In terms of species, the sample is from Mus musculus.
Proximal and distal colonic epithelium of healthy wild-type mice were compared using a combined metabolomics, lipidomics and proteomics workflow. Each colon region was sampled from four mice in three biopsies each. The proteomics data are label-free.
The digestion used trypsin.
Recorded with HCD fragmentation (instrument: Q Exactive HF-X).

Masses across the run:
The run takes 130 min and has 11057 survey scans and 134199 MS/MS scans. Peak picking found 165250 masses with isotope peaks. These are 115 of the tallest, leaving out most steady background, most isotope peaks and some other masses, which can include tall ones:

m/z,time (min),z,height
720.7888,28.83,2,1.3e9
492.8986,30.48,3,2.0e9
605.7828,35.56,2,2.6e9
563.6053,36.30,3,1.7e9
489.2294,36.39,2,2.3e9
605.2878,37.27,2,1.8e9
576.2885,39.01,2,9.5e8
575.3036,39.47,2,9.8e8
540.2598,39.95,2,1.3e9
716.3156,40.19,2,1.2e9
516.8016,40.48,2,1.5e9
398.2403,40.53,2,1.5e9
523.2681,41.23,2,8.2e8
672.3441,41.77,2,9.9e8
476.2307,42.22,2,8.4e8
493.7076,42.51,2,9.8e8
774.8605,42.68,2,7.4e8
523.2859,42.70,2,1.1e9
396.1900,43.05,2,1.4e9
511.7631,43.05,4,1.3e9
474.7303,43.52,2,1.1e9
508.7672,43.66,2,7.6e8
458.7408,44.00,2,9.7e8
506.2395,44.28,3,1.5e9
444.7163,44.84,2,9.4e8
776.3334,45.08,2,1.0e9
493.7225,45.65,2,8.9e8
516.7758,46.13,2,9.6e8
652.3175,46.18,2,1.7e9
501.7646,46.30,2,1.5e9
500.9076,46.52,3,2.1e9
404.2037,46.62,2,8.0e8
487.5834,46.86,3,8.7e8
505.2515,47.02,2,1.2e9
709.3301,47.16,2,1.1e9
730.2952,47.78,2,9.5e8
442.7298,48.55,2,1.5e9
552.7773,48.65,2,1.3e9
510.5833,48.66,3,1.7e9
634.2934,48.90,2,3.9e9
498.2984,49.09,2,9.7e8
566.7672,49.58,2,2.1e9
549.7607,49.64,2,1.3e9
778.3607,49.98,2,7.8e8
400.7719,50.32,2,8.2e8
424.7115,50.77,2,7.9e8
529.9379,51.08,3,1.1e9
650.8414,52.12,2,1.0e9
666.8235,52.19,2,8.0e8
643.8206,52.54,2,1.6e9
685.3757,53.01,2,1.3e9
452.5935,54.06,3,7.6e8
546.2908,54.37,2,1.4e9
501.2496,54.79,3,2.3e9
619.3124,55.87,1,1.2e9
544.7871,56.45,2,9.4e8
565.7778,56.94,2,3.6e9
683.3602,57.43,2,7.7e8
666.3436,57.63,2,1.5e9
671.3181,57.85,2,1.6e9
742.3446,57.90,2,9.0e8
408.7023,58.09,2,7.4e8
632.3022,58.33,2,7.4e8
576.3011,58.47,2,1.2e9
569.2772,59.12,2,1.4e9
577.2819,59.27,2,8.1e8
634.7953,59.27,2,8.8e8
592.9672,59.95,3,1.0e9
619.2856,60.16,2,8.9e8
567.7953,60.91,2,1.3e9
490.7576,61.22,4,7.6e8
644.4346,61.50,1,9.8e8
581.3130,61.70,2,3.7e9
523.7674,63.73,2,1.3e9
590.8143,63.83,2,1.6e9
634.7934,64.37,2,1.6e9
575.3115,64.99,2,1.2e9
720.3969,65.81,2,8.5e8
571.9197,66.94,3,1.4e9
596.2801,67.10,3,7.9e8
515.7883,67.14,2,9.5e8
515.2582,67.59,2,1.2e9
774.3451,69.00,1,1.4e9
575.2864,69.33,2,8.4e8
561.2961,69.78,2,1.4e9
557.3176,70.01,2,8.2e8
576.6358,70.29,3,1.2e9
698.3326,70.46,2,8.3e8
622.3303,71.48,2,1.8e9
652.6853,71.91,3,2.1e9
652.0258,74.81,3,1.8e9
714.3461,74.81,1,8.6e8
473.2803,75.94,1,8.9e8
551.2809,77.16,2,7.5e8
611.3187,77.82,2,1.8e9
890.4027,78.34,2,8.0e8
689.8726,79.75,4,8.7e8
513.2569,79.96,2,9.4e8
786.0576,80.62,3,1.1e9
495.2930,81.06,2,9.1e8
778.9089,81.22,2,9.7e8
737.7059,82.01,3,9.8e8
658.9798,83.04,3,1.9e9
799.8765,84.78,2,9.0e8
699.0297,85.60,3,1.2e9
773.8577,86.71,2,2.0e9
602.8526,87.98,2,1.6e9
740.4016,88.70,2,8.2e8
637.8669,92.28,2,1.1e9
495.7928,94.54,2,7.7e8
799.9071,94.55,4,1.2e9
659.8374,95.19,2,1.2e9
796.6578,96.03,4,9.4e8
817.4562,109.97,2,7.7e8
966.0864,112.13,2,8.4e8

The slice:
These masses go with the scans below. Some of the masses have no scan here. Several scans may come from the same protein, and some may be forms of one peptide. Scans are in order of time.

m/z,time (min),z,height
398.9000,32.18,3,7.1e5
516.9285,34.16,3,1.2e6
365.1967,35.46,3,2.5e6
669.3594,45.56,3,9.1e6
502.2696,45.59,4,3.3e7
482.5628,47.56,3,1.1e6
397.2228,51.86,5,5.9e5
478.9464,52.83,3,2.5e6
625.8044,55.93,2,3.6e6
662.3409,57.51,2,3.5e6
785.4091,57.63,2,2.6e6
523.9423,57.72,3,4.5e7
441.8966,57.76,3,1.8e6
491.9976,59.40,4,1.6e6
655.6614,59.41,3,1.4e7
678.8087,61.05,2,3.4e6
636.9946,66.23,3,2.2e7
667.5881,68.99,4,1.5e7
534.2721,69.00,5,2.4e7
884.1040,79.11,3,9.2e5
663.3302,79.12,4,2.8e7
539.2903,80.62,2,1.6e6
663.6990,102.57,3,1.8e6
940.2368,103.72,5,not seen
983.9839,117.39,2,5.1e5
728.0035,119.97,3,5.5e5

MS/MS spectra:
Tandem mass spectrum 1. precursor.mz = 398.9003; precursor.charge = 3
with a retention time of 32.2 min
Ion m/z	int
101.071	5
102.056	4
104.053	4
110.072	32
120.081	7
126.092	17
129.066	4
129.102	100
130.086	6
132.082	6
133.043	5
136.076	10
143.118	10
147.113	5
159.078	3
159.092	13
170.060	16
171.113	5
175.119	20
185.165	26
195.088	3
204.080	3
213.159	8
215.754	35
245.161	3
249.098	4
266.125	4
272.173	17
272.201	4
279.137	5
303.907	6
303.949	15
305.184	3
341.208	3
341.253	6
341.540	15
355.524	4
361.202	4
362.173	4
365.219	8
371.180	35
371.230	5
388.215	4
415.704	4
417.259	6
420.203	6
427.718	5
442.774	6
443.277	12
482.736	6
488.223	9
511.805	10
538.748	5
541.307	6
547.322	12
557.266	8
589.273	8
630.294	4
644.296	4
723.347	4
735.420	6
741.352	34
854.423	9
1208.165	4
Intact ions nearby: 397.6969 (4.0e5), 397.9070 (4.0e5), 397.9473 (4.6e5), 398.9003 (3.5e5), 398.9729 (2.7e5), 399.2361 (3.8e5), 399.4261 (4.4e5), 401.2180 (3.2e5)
Matched peaks:
147.113  y_1
305.184  y_3
420.203  y_4
557.266  y_5
279.137  y_5^2+
644.296  y_6
741.352  y_7
371.180  y_7^2+
854.423  y_8
427.718  y_8^2+
541.307  y_10^2+
361.202  y_10^3+
341.253  b_3
129.102  y_1-18
130.086  y_1-17
723.347  y_7-18
362.173  y_7-18^2+
110.072  immonium H
ID: IKVLPSHDASK
Posterior probability: 98%
Source protein: Filamin-C (Flnc, Q8VHX6)

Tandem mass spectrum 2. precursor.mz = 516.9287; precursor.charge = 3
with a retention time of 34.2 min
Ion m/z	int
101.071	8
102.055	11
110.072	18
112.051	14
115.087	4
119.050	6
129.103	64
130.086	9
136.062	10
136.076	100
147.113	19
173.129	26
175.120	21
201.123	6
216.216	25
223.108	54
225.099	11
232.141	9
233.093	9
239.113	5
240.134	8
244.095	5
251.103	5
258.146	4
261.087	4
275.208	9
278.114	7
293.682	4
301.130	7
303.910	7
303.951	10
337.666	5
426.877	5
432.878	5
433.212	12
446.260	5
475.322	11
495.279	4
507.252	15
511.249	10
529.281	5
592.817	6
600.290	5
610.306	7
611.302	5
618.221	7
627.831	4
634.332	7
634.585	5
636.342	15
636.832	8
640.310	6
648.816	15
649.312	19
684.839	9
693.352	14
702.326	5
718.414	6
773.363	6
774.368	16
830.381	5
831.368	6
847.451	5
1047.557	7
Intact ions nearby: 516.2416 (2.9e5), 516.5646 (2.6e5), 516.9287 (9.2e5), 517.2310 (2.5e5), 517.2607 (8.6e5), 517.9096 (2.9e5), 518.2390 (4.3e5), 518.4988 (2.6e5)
Matched peaks:
147.113  y_1
275.208  y_2
475.322  y_4
718.414  y_6
847.451  y_7
1047.557  y_9
592.817  y_10^2+
636.342  y_11^2+
693.352  y_12^2+
278.114  b_2
702.326  b_6
831.368  b_7
129.103  y_1-18
130.086  y_1-17
293.682  y_5-18^2+
627.831  y_11-17^2+
684.839  y_12-17^2+
261.087  b_2-17
511.249  parent-17^3+
102.055  immonium E
110.072  immonium H
136.076  immonium Y
ID: YNSHSLENESIKK
Posterior probability: 99%
Source protein: Myotubularin (Mtm1, Q9Z2C5)

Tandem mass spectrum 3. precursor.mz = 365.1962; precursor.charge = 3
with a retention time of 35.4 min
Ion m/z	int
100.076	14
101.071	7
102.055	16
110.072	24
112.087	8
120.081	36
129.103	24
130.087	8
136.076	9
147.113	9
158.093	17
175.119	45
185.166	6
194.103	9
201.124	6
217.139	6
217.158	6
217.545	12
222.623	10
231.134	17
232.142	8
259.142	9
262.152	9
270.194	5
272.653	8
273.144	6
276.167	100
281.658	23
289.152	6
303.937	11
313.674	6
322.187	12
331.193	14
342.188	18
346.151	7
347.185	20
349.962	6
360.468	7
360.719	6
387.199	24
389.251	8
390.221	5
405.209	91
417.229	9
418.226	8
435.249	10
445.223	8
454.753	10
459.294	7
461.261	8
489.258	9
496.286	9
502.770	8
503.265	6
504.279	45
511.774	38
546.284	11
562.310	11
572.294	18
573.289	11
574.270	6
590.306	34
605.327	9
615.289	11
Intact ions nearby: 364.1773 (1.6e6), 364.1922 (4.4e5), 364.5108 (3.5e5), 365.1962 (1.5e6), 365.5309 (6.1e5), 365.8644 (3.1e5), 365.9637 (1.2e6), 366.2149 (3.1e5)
Matched peaks:
175.119  y_1
276.167  y_2
405.209  y_3
504.279  y_4
605.327  y_5
454.753  y_7^2+
511.774  y_8^2+
342.188  b_3
489.258  b_4
590.306  b_5
259.142  y_2-17
387.199  y_3-18
194.103  y_3-18^2+
502.770  y_8-18^2+
503.265  y_8-17^2+
572.294  b_5-18
158.093  a_2
461.261  a_4
562.310  a_5
201.124  int(TV)
102.055  immonium E
112.087  immonium R-17
120.081  immonium F
ID: ANRFTVETR
Posterior probability: 99%
Source protein: Filamin-C (Flnc, Q8VHX6)

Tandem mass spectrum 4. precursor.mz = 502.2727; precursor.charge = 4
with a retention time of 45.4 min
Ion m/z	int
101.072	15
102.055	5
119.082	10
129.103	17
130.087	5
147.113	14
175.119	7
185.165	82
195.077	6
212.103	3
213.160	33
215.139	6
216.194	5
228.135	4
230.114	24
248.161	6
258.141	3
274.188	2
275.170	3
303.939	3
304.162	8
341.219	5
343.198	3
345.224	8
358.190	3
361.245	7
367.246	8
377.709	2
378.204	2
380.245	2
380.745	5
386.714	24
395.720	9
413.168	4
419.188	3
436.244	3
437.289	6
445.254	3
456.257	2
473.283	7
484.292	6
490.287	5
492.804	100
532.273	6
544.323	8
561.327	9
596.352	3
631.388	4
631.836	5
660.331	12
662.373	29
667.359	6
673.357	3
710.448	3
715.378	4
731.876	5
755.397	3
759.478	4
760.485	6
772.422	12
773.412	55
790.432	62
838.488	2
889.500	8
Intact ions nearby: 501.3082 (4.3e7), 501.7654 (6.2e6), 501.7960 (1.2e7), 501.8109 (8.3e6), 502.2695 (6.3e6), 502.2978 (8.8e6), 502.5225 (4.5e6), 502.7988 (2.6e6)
Matched peaks:
175.119  y_1
274.188  y_2
345.224  y_3
473.283  y_4
544.323  y_5
673.357  y_6
367.246  b_3
631.836  b_12^2+
667.359  b_13^2+
731.876  b_14^2+
456.257  y_4-17
101.072  immonium Q
102.055  immonium E
ID: RPIPC[Carbamidomethyl]KLEPGGGAEAQAVR
Posterior probability: 90%
Source protein: Filamin-C (Flnc, Q8VHX6)
Apparently also in the isolation window: LVQTAELTK (2+), giving y_1 147.113, b_2 213.160, y_2 248.161, b_3 341.219, y_3 361.245, y_4 490.287, y_5 561.327, y_6 662.373, y_7 790.432, y_8 889.500

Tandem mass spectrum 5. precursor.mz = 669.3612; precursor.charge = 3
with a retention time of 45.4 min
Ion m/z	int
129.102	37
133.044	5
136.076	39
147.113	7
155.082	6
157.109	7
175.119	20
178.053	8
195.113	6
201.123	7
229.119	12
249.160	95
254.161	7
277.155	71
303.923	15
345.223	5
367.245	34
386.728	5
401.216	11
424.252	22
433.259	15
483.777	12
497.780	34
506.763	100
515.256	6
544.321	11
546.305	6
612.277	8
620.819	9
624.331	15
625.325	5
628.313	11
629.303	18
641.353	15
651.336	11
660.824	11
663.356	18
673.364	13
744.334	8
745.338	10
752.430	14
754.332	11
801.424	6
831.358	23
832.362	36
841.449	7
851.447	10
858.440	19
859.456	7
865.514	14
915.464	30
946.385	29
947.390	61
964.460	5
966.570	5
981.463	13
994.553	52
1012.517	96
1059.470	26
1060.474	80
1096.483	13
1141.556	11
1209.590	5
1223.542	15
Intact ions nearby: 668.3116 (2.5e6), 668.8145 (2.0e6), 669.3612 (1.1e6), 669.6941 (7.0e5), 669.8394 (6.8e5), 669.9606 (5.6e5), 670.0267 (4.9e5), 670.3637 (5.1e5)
Same neutral mass as scan 4, at another charge and at about the same time. Recurring here: scan 4's b_3, y_1, y_3, y_5 and y_6.
Matched peaks:
175.119  y_1
345.223  y_3
544.321  y_5
673.364  y_6
801.424  y_8
401.216  y_8^2+
858.440  y_9
915.464  y_10
1012.517  y_11
506.763  y_11^2+
1141.556  y_12
254.161  b_2
367.245  b_3
624.331  b_5
752.430  b_6
865.514  b_7
433.259  b_7^2+
994.553  b_8
497.780  b_8^2+
546.305  b_9^2+
157.109  y_1-18
424.252  b_7-18^2+
663.356  parent-18^3+
155.082  int(PG)
628.313  int(PC[Carbamidomethyl]KLE)
133.044  immonium C(cam)
ID: RPIPC[Carbamidomethyl]KLEPGGGAEAQAVR
Posterior probability: 99%
Source protein: Filamin-C (Flnc, Q8VHX6)

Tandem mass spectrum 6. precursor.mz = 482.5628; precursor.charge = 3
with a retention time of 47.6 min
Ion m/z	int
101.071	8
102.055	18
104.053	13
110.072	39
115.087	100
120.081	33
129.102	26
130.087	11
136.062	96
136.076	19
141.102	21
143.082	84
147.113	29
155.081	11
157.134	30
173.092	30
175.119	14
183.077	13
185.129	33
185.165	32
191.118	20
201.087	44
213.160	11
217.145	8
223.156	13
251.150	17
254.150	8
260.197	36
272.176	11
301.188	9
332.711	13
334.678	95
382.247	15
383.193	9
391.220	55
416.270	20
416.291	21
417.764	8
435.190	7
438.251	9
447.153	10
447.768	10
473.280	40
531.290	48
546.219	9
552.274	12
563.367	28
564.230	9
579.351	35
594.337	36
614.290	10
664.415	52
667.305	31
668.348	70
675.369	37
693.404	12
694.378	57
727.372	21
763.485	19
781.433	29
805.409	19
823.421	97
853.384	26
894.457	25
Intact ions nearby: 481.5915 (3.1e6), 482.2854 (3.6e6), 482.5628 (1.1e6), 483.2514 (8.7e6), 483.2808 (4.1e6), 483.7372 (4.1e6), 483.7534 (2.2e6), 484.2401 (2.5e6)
Matched peaks:
147.113  y_1
301.188  y_3
438.251  y_4
594.337  y_6
693.404  y_7
129.102  y_1-18
130.087  y_1-17
823.421  y_8-17
101.071  a_2
104.053  immonium M
110.072  immonium H
ID: AGTNMMM[Oxidation]VGVHGPK
Posterior probability: 35%
Alternatives: AGTNMM[Oxidation]MVGVHGPK (30%); AGTNM[Oxidation]MMVGVHGPK (20%)
Too few site-determining ions to place the modification firmly.
Source protein: Filamin-C (Flnc, Q8VHX6)

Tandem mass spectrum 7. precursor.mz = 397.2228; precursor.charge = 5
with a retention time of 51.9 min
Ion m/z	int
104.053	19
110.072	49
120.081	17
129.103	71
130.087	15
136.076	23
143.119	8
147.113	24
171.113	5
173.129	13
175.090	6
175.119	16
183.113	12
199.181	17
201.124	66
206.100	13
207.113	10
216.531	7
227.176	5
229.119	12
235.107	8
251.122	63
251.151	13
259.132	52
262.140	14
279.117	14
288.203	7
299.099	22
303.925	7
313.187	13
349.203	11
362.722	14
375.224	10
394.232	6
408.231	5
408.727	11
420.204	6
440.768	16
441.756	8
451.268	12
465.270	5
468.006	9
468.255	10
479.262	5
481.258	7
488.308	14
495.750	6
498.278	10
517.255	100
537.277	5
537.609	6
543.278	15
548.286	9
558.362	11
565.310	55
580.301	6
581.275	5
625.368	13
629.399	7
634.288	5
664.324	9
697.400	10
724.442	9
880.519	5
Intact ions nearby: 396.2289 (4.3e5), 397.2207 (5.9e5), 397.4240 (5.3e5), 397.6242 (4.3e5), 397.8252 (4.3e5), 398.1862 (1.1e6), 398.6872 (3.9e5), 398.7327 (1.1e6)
Matched peaks:
147.113  y_1
262.140  y_2
375.224  y_3
488.308  y_4
625.368  y_5
313.187  y_5^2+
724.442  y_6
362.722  y_6^2+
880.519  y_8
440.768  y_8^2+
227.176  b_2
408.231  b_7^2+
129.103  y_1-18
130.087  y_1-17
199.181  a_2
479.262  int(HLID)
110.072  immonium H
ID: LLKADHHATNGVVHLIDK as its M+1 isotope
Posterior probability: 90%

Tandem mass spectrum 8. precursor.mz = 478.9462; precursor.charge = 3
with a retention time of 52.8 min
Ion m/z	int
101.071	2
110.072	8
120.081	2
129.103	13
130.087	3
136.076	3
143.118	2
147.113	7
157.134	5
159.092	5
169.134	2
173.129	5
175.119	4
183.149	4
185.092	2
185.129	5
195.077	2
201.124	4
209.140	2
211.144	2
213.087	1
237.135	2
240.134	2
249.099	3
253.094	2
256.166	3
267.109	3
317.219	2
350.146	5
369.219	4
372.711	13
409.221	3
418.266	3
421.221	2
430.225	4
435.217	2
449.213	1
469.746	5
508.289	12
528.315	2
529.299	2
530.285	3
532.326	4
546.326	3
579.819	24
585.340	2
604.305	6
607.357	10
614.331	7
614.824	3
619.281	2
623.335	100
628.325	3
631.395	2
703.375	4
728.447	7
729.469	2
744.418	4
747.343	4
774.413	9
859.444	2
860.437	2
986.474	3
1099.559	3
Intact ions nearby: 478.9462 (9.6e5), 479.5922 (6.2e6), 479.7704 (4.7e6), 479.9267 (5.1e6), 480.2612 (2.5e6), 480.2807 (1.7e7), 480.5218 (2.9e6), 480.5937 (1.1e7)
Matched peaks:
175.119  y_1
532.326  y_4
631.395  y_5
728.447  y_6
267.109  b_2
249.099  b_2-18
101.071  immonium Q
110.072  immonium H
120.081  immonium F
ID: EHLAQKPVFLPR
Posterior probability: 90%
Source protein: Paired amphipathic helix protein Sin3a (Sin3a, Q60520)
Apparently also in the isolation window: ALAVSDLNR (2+), giving b_2 185.129, b_3 256.166, y_5 604.305, y_6 703.375, y_7 774.413

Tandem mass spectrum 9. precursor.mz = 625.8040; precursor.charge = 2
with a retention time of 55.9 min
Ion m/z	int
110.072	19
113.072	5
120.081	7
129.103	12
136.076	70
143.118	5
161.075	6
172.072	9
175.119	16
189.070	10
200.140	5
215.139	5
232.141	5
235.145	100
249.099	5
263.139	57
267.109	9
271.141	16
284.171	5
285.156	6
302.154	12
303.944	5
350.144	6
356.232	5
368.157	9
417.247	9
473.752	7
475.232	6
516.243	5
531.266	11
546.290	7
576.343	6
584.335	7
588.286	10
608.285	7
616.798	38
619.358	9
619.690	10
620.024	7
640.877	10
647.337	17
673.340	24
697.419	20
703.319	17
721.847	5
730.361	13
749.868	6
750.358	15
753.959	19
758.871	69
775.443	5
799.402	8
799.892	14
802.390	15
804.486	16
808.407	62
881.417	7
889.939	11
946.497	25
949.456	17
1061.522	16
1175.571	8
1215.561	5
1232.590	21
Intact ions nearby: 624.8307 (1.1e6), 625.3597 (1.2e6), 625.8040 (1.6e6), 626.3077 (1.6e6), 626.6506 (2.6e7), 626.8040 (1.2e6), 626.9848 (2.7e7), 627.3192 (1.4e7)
Matched peaks:
284.171  y_2
703.319  y_6
802.390  y_7
949.456  y_8
475.232  y_8^2+
189.070  b_2
302.154  b_3
129.103  y_1-18
263.139  y_5-18^2+
1175.571  y_10-18
588.286  y_10-18^2+
161.075  a_2
616.798  parent-18^2+
110.072  immonium H
120.081  immonium F
ID: GMIFVC[Carbamidomethyl]SATHK
Posterior probability: 99%
Source protein: Splicing factor 3B subunit 3 (Sf3b3, Q921M3)

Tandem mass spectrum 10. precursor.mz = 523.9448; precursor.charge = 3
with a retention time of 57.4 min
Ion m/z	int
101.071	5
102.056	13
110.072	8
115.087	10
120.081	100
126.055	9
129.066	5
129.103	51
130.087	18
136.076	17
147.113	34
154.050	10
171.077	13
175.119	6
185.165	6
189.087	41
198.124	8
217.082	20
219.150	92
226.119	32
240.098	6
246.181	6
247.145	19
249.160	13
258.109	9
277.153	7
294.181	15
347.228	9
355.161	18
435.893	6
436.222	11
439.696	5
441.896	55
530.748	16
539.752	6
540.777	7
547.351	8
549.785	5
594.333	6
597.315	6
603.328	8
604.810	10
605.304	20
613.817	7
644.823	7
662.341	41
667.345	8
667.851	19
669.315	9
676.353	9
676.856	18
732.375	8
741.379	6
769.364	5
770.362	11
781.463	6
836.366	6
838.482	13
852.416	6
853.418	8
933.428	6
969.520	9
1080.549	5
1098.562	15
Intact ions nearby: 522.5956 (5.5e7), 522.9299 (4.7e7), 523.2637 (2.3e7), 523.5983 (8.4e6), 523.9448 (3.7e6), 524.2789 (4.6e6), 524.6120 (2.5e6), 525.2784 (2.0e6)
Matched peaks:
147.113  y_1
246.181  y_2
347.228  y_3
547.351  y_5
781.463  y_7
838.482  y_8
969.520  y_9
1098.562  y_10
549.785  y_10^2+
613.817  y_11^2+
662.341  y_12^2+
441.896  y_12^3+
247.145  b_2
129.103  y_1-18
130.087  y_1-17
1080.549  y_10-18
540.777  y_10-18^2+
604.810  y_11-18^2+
605.304  y_11-17^2+
219.150  a_2
198.124  int(PQ-28)
226.119  int(PQ)
240.098  int(QE-18)
258.109  int(QE)
355.161  int(PQE)
101.071  immonium Q
102.056  immonium E
110.072  immonium H
120.081  immonium F
ID: FVPQEMGPHTVTVK
Posterior probability: 90%
Source protein: Filamin-C (Flnc, Q8VHX6)

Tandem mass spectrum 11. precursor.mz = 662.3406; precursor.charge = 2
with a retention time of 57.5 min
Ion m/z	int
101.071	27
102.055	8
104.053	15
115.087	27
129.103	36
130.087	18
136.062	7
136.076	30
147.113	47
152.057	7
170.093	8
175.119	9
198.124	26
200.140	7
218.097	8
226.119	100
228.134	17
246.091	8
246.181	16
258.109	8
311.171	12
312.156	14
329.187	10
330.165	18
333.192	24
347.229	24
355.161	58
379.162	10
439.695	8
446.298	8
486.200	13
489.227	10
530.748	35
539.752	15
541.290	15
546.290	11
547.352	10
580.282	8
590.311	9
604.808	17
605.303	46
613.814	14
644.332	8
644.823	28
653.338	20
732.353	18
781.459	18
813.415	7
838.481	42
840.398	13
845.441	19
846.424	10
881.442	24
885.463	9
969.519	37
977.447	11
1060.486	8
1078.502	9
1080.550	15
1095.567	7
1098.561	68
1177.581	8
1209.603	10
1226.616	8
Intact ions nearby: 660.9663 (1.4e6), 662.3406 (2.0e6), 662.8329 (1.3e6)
Relative to scan 10, the neutral mass is about 246.15 Da lighter. Recurring here: that scan's y_2, y_3, y_5, y_7, y_8, y_9, y_10 and y_11^2+.
Matched peaks:
147.113  y_1
246.181  y_2
347.229  y_3
446.298  y_4
547.352  y_5
781.459  y_7
838.481  y_8
969.519  y_9
1098.561  y_10
1226.616  y_11
613.814  y_11^2+
226.119  b_2
355.161  b_3
486.200  b_4
439.695  b_8^2+
977.447  b_9
489.227  b_9^2+
1078.502  b_10
539.752  b_10^2+
1177.581  b_11
129.103  y_1-18
130.087  y_1-17
1080.550  y_10-18
1209.603  y_11-17
604.808  y_11-18^2+
605.303  y_11-17^2+
1060.486  b_10-18
530.748  b_10-18^2+
580.282  b_11-18^2+
198.124  a_2
653.338  parent-18^2+
258.109  int(QE)
101.071  immonium Q
102.055  immonium E
104.053  immonium M
ID: PQEMGPHTVTVK
Posterior probability: 99%
Source protein: Filamin-C (Flnc, Q8VHX6)

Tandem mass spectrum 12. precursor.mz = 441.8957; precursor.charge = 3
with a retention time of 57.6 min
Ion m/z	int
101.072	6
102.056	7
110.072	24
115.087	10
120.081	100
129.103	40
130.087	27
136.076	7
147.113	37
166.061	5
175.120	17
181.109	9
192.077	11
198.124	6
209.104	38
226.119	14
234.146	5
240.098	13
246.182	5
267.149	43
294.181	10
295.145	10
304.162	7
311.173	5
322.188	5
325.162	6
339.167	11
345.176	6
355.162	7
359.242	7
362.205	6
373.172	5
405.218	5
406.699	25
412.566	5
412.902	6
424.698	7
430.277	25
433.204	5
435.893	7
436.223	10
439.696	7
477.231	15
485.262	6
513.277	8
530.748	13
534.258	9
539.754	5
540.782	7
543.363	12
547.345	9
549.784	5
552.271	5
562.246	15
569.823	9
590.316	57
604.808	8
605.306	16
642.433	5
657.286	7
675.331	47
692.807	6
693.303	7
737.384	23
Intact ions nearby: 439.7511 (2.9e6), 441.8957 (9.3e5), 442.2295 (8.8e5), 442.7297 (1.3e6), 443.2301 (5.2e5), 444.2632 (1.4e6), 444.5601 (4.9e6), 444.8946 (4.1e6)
Same neutral mass as scan 11, at another charge and at about the same time. Recurring here: scan 11's b_2, b_3, b_8^2+, b_10^2+, y_1, y_2 and y_5.
Matched peaks:
147.113  y_1
246.182  y_2
547.345  y_5
485.262  y_9^2+
549.784  y_10^2+
226.119  b_2
355.162  b_3
439.696  b_8^2+
539.754  b_10^2+
129.103  y_1-18
130.087  y_1-17
540.782  y_10-18^2+
604.808  y_11-18^2+
605.306  y_11-17^2+
530.748  b_10-18^2+
198.124  a_2
435.893  parent-18^3+
436.223  parent-17^3+
101.072  immonium Q
102.056  immonium E
110.072  immonium H
ID: PQEMGPHTVTVK
Posterior probability: 99%
Source protein: Filamin-C (Flnc, Q8VHX6)

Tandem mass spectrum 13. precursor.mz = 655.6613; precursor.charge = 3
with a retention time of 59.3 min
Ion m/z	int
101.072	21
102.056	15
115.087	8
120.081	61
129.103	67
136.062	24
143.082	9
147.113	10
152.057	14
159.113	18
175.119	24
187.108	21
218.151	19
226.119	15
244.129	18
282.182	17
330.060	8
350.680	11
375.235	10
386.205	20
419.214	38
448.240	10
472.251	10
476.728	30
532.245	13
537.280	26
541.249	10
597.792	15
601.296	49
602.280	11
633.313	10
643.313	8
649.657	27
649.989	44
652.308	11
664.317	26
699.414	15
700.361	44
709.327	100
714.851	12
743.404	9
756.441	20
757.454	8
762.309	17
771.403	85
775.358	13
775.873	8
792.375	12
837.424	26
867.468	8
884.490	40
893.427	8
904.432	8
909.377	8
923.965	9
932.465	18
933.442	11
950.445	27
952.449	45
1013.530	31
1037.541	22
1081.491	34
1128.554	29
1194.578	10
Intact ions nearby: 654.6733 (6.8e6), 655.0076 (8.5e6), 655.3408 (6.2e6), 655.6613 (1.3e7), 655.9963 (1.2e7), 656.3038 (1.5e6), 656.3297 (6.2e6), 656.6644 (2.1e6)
Matched peaks:
175.119  y_1
537.280  y_4
652.308  y_5
709.327  y_6
837.424  y_7
419.214  y_7^2+
952.449  y_8
476.728  y_8^2+
1081.491  y_9
541.249  y_9^2+
1194.578  y_10
597.792  y_10^2+
633.313  y_11^2+
472.251  b_4
601.296  b_5
700.361  b_6
771.403  b_7
386.205  b_7^2+
884.490  b_8
1013.530  b_9
1128.554  b_10
714.851  b_13^2+
532.245  y_9-18^2+
867.468  b_8-17
743.404  a_7
649.657  parent-18^3+
649.989  parent-17^3+
244.129  int(DK)
102.056  immonium E
120.081  immonium F
ID: RDTVEVALEDKGDNTFR
Posterior probability: 99%
Source protein: Filamin-C (Flnc, Q8VHX6)

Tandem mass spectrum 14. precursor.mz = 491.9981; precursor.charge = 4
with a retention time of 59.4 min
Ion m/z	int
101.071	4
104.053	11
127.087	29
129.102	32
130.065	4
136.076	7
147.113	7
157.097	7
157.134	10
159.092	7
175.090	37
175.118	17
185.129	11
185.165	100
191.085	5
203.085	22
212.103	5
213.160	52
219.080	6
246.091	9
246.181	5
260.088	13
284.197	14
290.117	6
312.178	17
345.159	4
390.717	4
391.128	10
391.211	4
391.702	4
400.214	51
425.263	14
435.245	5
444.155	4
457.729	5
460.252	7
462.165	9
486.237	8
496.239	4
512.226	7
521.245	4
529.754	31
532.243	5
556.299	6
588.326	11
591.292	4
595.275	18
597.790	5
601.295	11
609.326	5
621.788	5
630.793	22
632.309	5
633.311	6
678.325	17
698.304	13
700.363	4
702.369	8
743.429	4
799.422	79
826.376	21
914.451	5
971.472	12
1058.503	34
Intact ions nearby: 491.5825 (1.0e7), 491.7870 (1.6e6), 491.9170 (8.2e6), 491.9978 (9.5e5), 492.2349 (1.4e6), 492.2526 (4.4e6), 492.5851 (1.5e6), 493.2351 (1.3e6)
The same neutral mass as scan 13, at another charge and at about the same time. Recurring here: that scan's b_5, b_6, y_1, y_10^2+ and y_11^2+.
Matched peaks:
175.118  y_1
597.790  y_10^2+
633.311  y_11^2+
601.295  b_5
700.363  b_6
532.243  y_9-18^2+
ID: RDTVEVALEDKGDNTFR
Posterior probability: 90%
Source protein: Filamin-C (Flnc, Q8VHX6)
Apparently also in the isolation window: VLAMSGDPNYLHR (3+), giving b_2 213.160, b_3 284.197, y_2 312.178, y_3 425.263, y_4 588.326, y_5 702.369, y_6 799.422, y_7 914.451, y_8 971.472, y_9 1058.503

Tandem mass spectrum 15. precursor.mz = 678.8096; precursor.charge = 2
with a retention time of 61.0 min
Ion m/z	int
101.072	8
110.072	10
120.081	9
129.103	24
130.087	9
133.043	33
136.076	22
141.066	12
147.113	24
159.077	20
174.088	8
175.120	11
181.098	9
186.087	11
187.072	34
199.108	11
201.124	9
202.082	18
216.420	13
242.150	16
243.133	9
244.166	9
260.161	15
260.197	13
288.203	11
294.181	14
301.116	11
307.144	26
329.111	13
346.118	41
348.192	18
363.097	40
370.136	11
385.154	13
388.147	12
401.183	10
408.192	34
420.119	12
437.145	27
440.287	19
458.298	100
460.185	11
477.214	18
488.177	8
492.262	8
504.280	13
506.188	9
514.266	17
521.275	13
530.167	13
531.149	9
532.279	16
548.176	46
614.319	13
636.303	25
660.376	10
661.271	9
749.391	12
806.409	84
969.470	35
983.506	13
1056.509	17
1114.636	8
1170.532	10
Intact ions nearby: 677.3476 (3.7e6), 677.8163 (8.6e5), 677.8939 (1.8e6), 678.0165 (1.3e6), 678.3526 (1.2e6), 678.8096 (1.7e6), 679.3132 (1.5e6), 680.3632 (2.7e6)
Matched peaks:
147.113  y_1
307.144  y_2
408.192  y_3
521.275  y_4
636.303  y_5
749.391  y_6
806.409  y_7
969.470  y_8
1056.509  y_9
187.072  b_2
301.116  b_3
388.147  b_4
129.103  y_1-18
130.087  y_1-17
370.136  b_4-18
159.077  a_2
133.043  immonium C(cam)
136.076  immonium Y
ID: GENSYGLDITC[Carbamidomethyl]K
Posterior probability: 99%
Source protein: Myotubularin (Mtm1, Q9Z2C5)

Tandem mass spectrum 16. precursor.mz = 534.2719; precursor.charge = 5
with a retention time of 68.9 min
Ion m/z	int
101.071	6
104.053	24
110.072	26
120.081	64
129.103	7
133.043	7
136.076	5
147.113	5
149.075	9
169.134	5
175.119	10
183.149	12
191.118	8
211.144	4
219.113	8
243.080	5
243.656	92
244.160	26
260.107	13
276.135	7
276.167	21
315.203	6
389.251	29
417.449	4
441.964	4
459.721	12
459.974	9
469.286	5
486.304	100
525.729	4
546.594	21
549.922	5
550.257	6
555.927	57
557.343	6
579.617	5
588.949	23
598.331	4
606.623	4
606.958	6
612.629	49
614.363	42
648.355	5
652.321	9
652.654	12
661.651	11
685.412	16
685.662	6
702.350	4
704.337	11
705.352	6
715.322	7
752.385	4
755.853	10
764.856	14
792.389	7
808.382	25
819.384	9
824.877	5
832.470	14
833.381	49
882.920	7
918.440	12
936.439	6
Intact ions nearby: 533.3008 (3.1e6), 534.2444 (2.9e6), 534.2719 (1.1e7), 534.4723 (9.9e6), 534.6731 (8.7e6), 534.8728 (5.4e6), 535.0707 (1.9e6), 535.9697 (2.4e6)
Matched peaks:
175.119  y_1
276.167  y_2
389.251  y_3
486.304  y_4
243.656  y_4^2+
557.343  y_5
614.363  y_6
832.470  y_8
715.322  b_12^2+
764.856  b_13^2+
833.381  b_14^2+
555.927  b_14^3+
882.920  b_15^2+
588.949  b_15^3+
918.440  b_16^2+
612.629  b_16^3+
661.651  b_17^3+
704.337  b_19^3+
755.853  b_13-18^2+
824.877  b_14-17^2+
133.043  a_1
183.149  int(PI-28)
191.118  int(AF-28)
211.144  int(PI)
219.113  int(AF)
276.135  int(FAG)
104.053  immonium M
110.072  immonium H
120.081  immonium F
136.076  immonium Y
244.160  y_4^2+ M+1
ID: C[Carbamidomethyl]TYRPVMEGPHTVHVAFAGAPITR
Posterior probability: 99%
Source protein: Filamin-C (Flnc, Q8VHX6)
Apparently also in the isolation window: MQC[Carbamidomethyl]FWAPK (2+), giving y_1 147.113, b_2 260.107, y_3 315.203, y_5 648.355, y_6 808.382, y_7 936.439

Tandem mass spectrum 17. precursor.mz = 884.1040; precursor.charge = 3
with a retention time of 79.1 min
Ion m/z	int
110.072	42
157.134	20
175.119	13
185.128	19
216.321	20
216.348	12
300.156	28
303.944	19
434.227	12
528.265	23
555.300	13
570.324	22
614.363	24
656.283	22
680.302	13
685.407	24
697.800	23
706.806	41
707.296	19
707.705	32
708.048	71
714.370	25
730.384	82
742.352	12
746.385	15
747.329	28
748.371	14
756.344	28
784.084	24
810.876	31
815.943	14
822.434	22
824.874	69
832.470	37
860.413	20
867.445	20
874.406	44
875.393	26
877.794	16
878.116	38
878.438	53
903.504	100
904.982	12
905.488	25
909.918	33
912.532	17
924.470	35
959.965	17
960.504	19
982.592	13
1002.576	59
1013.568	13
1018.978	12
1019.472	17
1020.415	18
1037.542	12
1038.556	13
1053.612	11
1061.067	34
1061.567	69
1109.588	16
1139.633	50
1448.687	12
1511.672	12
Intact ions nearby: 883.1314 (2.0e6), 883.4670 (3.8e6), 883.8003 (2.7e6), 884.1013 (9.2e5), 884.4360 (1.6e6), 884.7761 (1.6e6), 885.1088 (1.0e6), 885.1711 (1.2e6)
Matched peaks:
175.119  y_1
614.363  y_6
685.407  y_7
832.470  y_8
903.504  y_9
1002.576  y_10
1139.633  y_11
570.324  y_11^2+
815.943  y_16^2+
1020.415  b_8
656.283  b_11^2+
706.806  b_12^2+
1511.672  b_13
756.344  b_13^2+
824.874  b_14^2+
874.406  b_15^2+
909.918  b_16^2+
1018.978  b_18^2+
730.384  y_14-17^2+
697.800  b_12-18^2+
747.329  b_13-18^2+
878.116  parent-18^3+
878.438  parent-17^3+
110.072  immonium H
1019.472  b_18^2+ M+1
ID: C[Pyro-carbamidomethyl]TYRPVMEGPHTVHVAFAGAPITR
Posterior probability: 35%
Source protein: Filamin-C (Flnc, Q8VHX6), if the peptide is right

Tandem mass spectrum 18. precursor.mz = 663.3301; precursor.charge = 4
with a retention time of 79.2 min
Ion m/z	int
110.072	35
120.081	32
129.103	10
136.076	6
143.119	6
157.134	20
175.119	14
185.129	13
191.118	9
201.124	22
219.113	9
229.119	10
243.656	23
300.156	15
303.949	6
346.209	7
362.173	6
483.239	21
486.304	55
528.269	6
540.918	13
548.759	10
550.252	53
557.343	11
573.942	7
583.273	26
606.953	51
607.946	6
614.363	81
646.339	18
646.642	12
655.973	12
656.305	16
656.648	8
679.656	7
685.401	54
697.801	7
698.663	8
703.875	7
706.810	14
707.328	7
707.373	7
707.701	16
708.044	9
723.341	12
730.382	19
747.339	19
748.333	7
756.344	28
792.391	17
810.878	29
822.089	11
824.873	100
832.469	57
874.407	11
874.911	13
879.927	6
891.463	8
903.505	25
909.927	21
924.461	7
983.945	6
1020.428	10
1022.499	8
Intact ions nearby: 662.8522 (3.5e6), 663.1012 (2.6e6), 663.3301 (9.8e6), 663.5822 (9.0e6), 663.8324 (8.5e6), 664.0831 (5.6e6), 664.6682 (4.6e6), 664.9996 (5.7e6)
Relative to scan 16, the neutral mass is about 17.03 Da lighter. Recurring here: scan 16's y_1, y_4, y_4^2+, y_5, y_6 and y_8. Moved by the same mass, divided by the ion's charge: scan 16's b_12^2+ to 706.810, b_13^2+ to 756.344, b_14^2+ to 824.873, b_14^3+ to 550.252, b_15^2+ to 874.407.
Matched peaks:
175.119  y_1
486.304  y_4
243.656  y_4^2+
557.343  y_5
614.363  y_6
685.401  y_7
832.469  y_8
903.505  y_9
1020.428  b_8
706.810  b_12^2+
756.344  b_13^2+
824.873  b_14^2+
550.252  b_14^3+
874.407  b_15^2+
583.273  b_15^3+
909.927  b_16^2+
606.953  b_16^3+
655.973  b_17^3+
679.656  b_18^3+
698.663  b_19^3+
792.391  b_22^3+
697.801  b_12-18^2+
747.339  b_13-18^2+
191.118  int(AF-28)
201.124  int(TV)
219.113  int(AF)
110.072  immonium H
120.081  immonium F
136.076  immonium Y
656.305  b_17^3+ M+1
874.911  b_15^2+ M+1
ID: C[Pyro-carbamidomethyl]TYRPVMEGPHTVHVAFAGAPITR
Posterior probability: 65%
Source protein: Filamin-C (Flnc, Q8VHX6), if the peptide is right

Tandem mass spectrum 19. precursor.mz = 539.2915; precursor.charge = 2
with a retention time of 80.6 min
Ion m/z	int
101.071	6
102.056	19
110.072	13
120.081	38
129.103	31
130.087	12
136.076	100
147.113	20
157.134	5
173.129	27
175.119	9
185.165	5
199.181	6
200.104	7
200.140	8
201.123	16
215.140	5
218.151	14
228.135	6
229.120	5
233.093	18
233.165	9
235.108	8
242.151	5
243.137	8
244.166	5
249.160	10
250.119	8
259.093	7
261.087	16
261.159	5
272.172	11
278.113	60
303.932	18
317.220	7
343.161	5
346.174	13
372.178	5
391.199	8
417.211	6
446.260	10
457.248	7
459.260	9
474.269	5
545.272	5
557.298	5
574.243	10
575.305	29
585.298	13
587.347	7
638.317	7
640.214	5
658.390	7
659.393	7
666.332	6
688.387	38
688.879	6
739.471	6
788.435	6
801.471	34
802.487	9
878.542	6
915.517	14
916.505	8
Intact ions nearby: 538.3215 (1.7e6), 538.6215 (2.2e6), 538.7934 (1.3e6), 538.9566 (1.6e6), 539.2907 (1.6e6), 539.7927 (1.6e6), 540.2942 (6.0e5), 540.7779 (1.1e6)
Matched peaks:
147.113  y_1
244.166  y_2
243.137  y_5^2+
129.103  y_1-18
130.087  y_1-17
575.305  b_6-18
110.072  immonium H
ID: KHNGVGGSPPK
Posterior probability: 60%
Source protein: Paired amphipathic helix protein Sin3a (Sin3a, Q60520), if the peptide is right

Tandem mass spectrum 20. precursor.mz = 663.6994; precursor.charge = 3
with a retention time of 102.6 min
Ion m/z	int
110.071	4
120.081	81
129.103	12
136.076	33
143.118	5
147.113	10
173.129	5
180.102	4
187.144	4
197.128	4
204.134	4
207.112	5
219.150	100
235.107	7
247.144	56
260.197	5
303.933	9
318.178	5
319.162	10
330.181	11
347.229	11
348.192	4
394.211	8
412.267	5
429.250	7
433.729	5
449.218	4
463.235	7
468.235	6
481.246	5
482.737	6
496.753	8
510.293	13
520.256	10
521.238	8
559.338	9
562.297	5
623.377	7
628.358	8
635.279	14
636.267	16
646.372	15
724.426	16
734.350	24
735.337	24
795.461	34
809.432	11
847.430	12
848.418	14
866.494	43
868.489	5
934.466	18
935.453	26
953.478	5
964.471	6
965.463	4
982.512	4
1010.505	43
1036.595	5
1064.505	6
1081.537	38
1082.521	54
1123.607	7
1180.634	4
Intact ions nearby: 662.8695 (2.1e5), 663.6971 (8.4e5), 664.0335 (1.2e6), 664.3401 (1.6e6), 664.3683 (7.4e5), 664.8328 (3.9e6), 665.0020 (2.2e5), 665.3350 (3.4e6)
Matched peaks:
147.113  y_1
260.197  y_2
347.229  y_3
510.293  y_4
623.377  y_5
724.426  y_6
795.461  y_7
866.494  y_8
1036.595  y_10
412.267  b_4
559.338  b_5
646.372  b_6
809.432  b_7
433.729  b_8^2+
953.478  b_9
1010.505  b_10
562.297  b_11^2+
129.103  y_1-18
120.081  b_2-17^2+
628.358  b_6-18
468.235  b_9-18^2+
496.753  b_10-18^2+
982.512  a_10
207.112  int(FS-28)
219.150  int(VF-28)
235.107  int(FS)
247.144  int(VF)
136.076  immonium Y
ID: RVGVFSYGSGLAATLYSLK
Posterior probability: 99%
Source protein: Hydroxymethylglutaryl-CoA synthase, cytoplasmic (Hmgcs1, Q8JZK9)

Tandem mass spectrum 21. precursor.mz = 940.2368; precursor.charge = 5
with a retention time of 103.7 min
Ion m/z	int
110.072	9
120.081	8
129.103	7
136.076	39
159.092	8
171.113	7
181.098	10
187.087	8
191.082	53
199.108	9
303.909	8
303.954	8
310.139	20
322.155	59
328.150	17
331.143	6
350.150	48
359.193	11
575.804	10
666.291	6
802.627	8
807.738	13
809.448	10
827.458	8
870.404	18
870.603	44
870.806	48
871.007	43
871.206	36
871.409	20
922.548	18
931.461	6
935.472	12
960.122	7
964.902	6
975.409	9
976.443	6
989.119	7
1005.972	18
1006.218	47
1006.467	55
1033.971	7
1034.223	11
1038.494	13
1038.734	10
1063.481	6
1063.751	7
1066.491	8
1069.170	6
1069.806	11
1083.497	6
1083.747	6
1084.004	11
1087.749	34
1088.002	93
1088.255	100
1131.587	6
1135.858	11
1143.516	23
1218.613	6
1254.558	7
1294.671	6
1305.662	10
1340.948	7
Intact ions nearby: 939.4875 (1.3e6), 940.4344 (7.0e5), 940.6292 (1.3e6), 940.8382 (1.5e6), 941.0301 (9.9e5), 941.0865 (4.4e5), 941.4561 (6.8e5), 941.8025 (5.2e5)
Matched peaks:
359.193  y_3
666.291  y_5
975.409  y_8
1143.516  y_10
807.738  y_21^3+
1340.948  y_35^3+
870.404  y_38^5+
350.150  b_2
129.103  y_1-18
1254.558  y_11-17
322.155  a_2
310.139  int(PPD)
328.150  int(PTE)
110.072  immonium H
120.081  immonium F
136.076  immonium Y
159.092  immonium W
870.603  y_38^5+ M+1
870.806  y_38^5+ M+2
871.007  y_38^5+ M+3
ID: YWPTEPGEYAVHVIC[Carbamidomethyl]DDEDIRDSPFIAHIQPAPPDC[Carbamidomethyl]FPDK
Posterior probability: 60%
Source protein: Filamin-C (Flnc, Q8VHX6), if the peptide is right

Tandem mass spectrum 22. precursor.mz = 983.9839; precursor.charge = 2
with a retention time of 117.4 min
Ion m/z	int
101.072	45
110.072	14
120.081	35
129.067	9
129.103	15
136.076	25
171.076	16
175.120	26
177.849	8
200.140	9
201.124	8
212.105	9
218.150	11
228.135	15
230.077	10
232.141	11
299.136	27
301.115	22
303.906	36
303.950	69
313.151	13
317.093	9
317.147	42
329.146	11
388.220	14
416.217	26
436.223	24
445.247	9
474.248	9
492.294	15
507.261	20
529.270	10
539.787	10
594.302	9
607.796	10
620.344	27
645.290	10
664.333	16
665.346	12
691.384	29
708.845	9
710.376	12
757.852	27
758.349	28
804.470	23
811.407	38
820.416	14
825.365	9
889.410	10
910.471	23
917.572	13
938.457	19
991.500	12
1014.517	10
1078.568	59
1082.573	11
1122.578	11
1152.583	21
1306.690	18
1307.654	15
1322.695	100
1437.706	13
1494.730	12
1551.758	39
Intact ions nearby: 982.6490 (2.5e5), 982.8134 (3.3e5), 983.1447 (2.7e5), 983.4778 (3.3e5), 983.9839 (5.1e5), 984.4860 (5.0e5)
Matched peaks:
175.120  y_1
232.141  y_2
492.294  y_4
664.333  y_6
811.407  y_7
910.471  y_8
1078.568  y_10
539.787  y_10^2+
1322.695  y_12
1437.706  y_13
1494.730  y_14
1551.758  y_15
317.147  b_3
416.217  b_4
645.290  b_7
889.410  b_9
171.076  b_2-18
299.136  b_3-18
388.220  a_4
200.140  int(QV-28)
228.135  int(QV)
230.077  int(GGD)
329.146  int(VGGD)
101.072  immonium Q
120.081  immonium F
ID: STQVGGDPFPAVFGDFLGR
Posterior probability: 99%
Source protein: Filamin-C (Flnc, Q8VHX6)

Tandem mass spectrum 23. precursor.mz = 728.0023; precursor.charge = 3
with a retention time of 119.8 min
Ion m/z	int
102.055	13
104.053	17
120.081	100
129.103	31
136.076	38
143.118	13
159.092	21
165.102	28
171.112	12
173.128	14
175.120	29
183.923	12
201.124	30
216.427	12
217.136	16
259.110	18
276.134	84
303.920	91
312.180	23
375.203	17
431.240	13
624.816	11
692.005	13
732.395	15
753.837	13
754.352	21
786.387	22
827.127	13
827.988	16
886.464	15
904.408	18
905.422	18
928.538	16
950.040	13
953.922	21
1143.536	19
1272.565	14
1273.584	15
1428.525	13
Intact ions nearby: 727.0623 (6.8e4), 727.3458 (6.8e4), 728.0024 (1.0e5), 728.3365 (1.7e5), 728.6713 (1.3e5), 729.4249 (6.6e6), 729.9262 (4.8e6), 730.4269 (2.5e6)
Matched peaks:
175.120  y_1
312.180  y_2
786.387  y_6
1143.536  y_9
1272.565  y_10
753.837  y_12^2+
904.408  y_14^2+
953.922  y_15^2+
276.134  b_2
375.203  b_3
259.110  b_2-17
102.055  immonium E
104.053  immonium M
120.081  immonium F
136.076  immonium Y
159.092  immonium W
ID: FQVWDYAEEEVETMLHR
Posterior probability: 99%
Source protein: 5-hydroxymethyl-dUMP N-hydrolase (Dnph1, Q80VJ3)

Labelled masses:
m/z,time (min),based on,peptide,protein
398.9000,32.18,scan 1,IKVLPSHDASK,Flnc
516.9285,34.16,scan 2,YNSHSLENESIKK,Mtm1
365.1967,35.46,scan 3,ANRFTVETR,Flnc
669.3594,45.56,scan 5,RPIPC[Carbamidomethyl]KLEPGGGAEAQAVR,Flnc
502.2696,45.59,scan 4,RPIPC[Carbamidomethyl]KLEPGGGAEAQAVR,Flnc
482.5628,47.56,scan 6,AGTNMMM[Oxidation]VGVHGPK (site uncertain),Flnc
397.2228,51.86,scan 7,LLKADHHATNGVVHLIDK as its M+1 isotope,-
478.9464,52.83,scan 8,EHLAQKPVFLPR,Sin3a
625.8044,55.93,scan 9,GMIFVC[Carbamidomethyl]SATHK,Sf3b3
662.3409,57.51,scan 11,PQEMGPHTVTVK,Flnc
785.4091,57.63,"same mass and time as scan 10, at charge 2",FVPQEMGPHTVTVK,Flnc
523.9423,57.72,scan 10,FVPQEMGPHTVTVK,Flnc
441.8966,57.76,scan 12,PQEMGPHTVTVK,Flnc
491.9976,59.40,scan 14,RDTVEVALEDKGDNTFR,Flnc
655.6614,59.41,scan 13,RDTVEVALEDKGDNTFR,Flnc
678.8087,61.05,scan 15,GENSYGLDITC[Carbamidomethyl]K,Mtm1
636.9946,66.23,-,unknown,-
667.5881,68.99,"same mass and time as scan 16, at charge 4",C[Carbamidomethyl]TYRPVMEGPHTVHVAFAGAPITR,Flnc
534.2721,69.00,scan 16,C[Carbamidomethyl]TYRPVMEGPHTVHVAFAGAPITR,Flnc
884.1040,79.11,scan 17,C[Pyro-carbamidomethyl]TYRPVMEGPHTVHVAFAGAPITR (only a guess),"Flnc, if the peptide is right"
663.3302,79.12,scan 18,C[Pyro-carbamidomethyl]TYRPVMEGPHTVHVAFAGAPITR (uncertain),"Flnc, if the peptide is right"
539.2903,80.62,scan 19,KHNGVGGSPPK (uncertain),"Sin3a, if the peptide is right"
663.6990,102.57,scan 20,RVGVFSYGSGLAATLYSLK,Hmgcs1
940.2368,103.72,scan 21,YWPTEPGEYAVHVIC[Carbamidomethyl]DDEDIRDSPFIAHIQPAPPDC[Carbamidomethyl]FPDK (uncertain),"Flnc, if the peptide is right"
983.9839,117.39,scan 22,STQVGGDPFPAVFGDFLGR,Flnc
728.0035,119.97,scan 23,FQVWDYAEEEVETMLHR,Dnph1

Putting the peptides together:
- Scans 1, 3, 4, 5, 6, 10, 11, 12, 13, 14, 16 and 22: 9 peptides of Filamin-C (Flnc, Q8VHX6). These scans cover residues 422-462, 1010-1028, 1369-1377, 1532-1542, 2211-2229, 2279-2292 and 2664-2677 of its 2726 residues. Scans 17, 18 and 21 may belong here too.
- Scans 2 and 15: 2 peptides of Myotubularin (Mtm1, Q9Z2C5). These scans cover residues 9-21 and 103-114 of its 603 residues.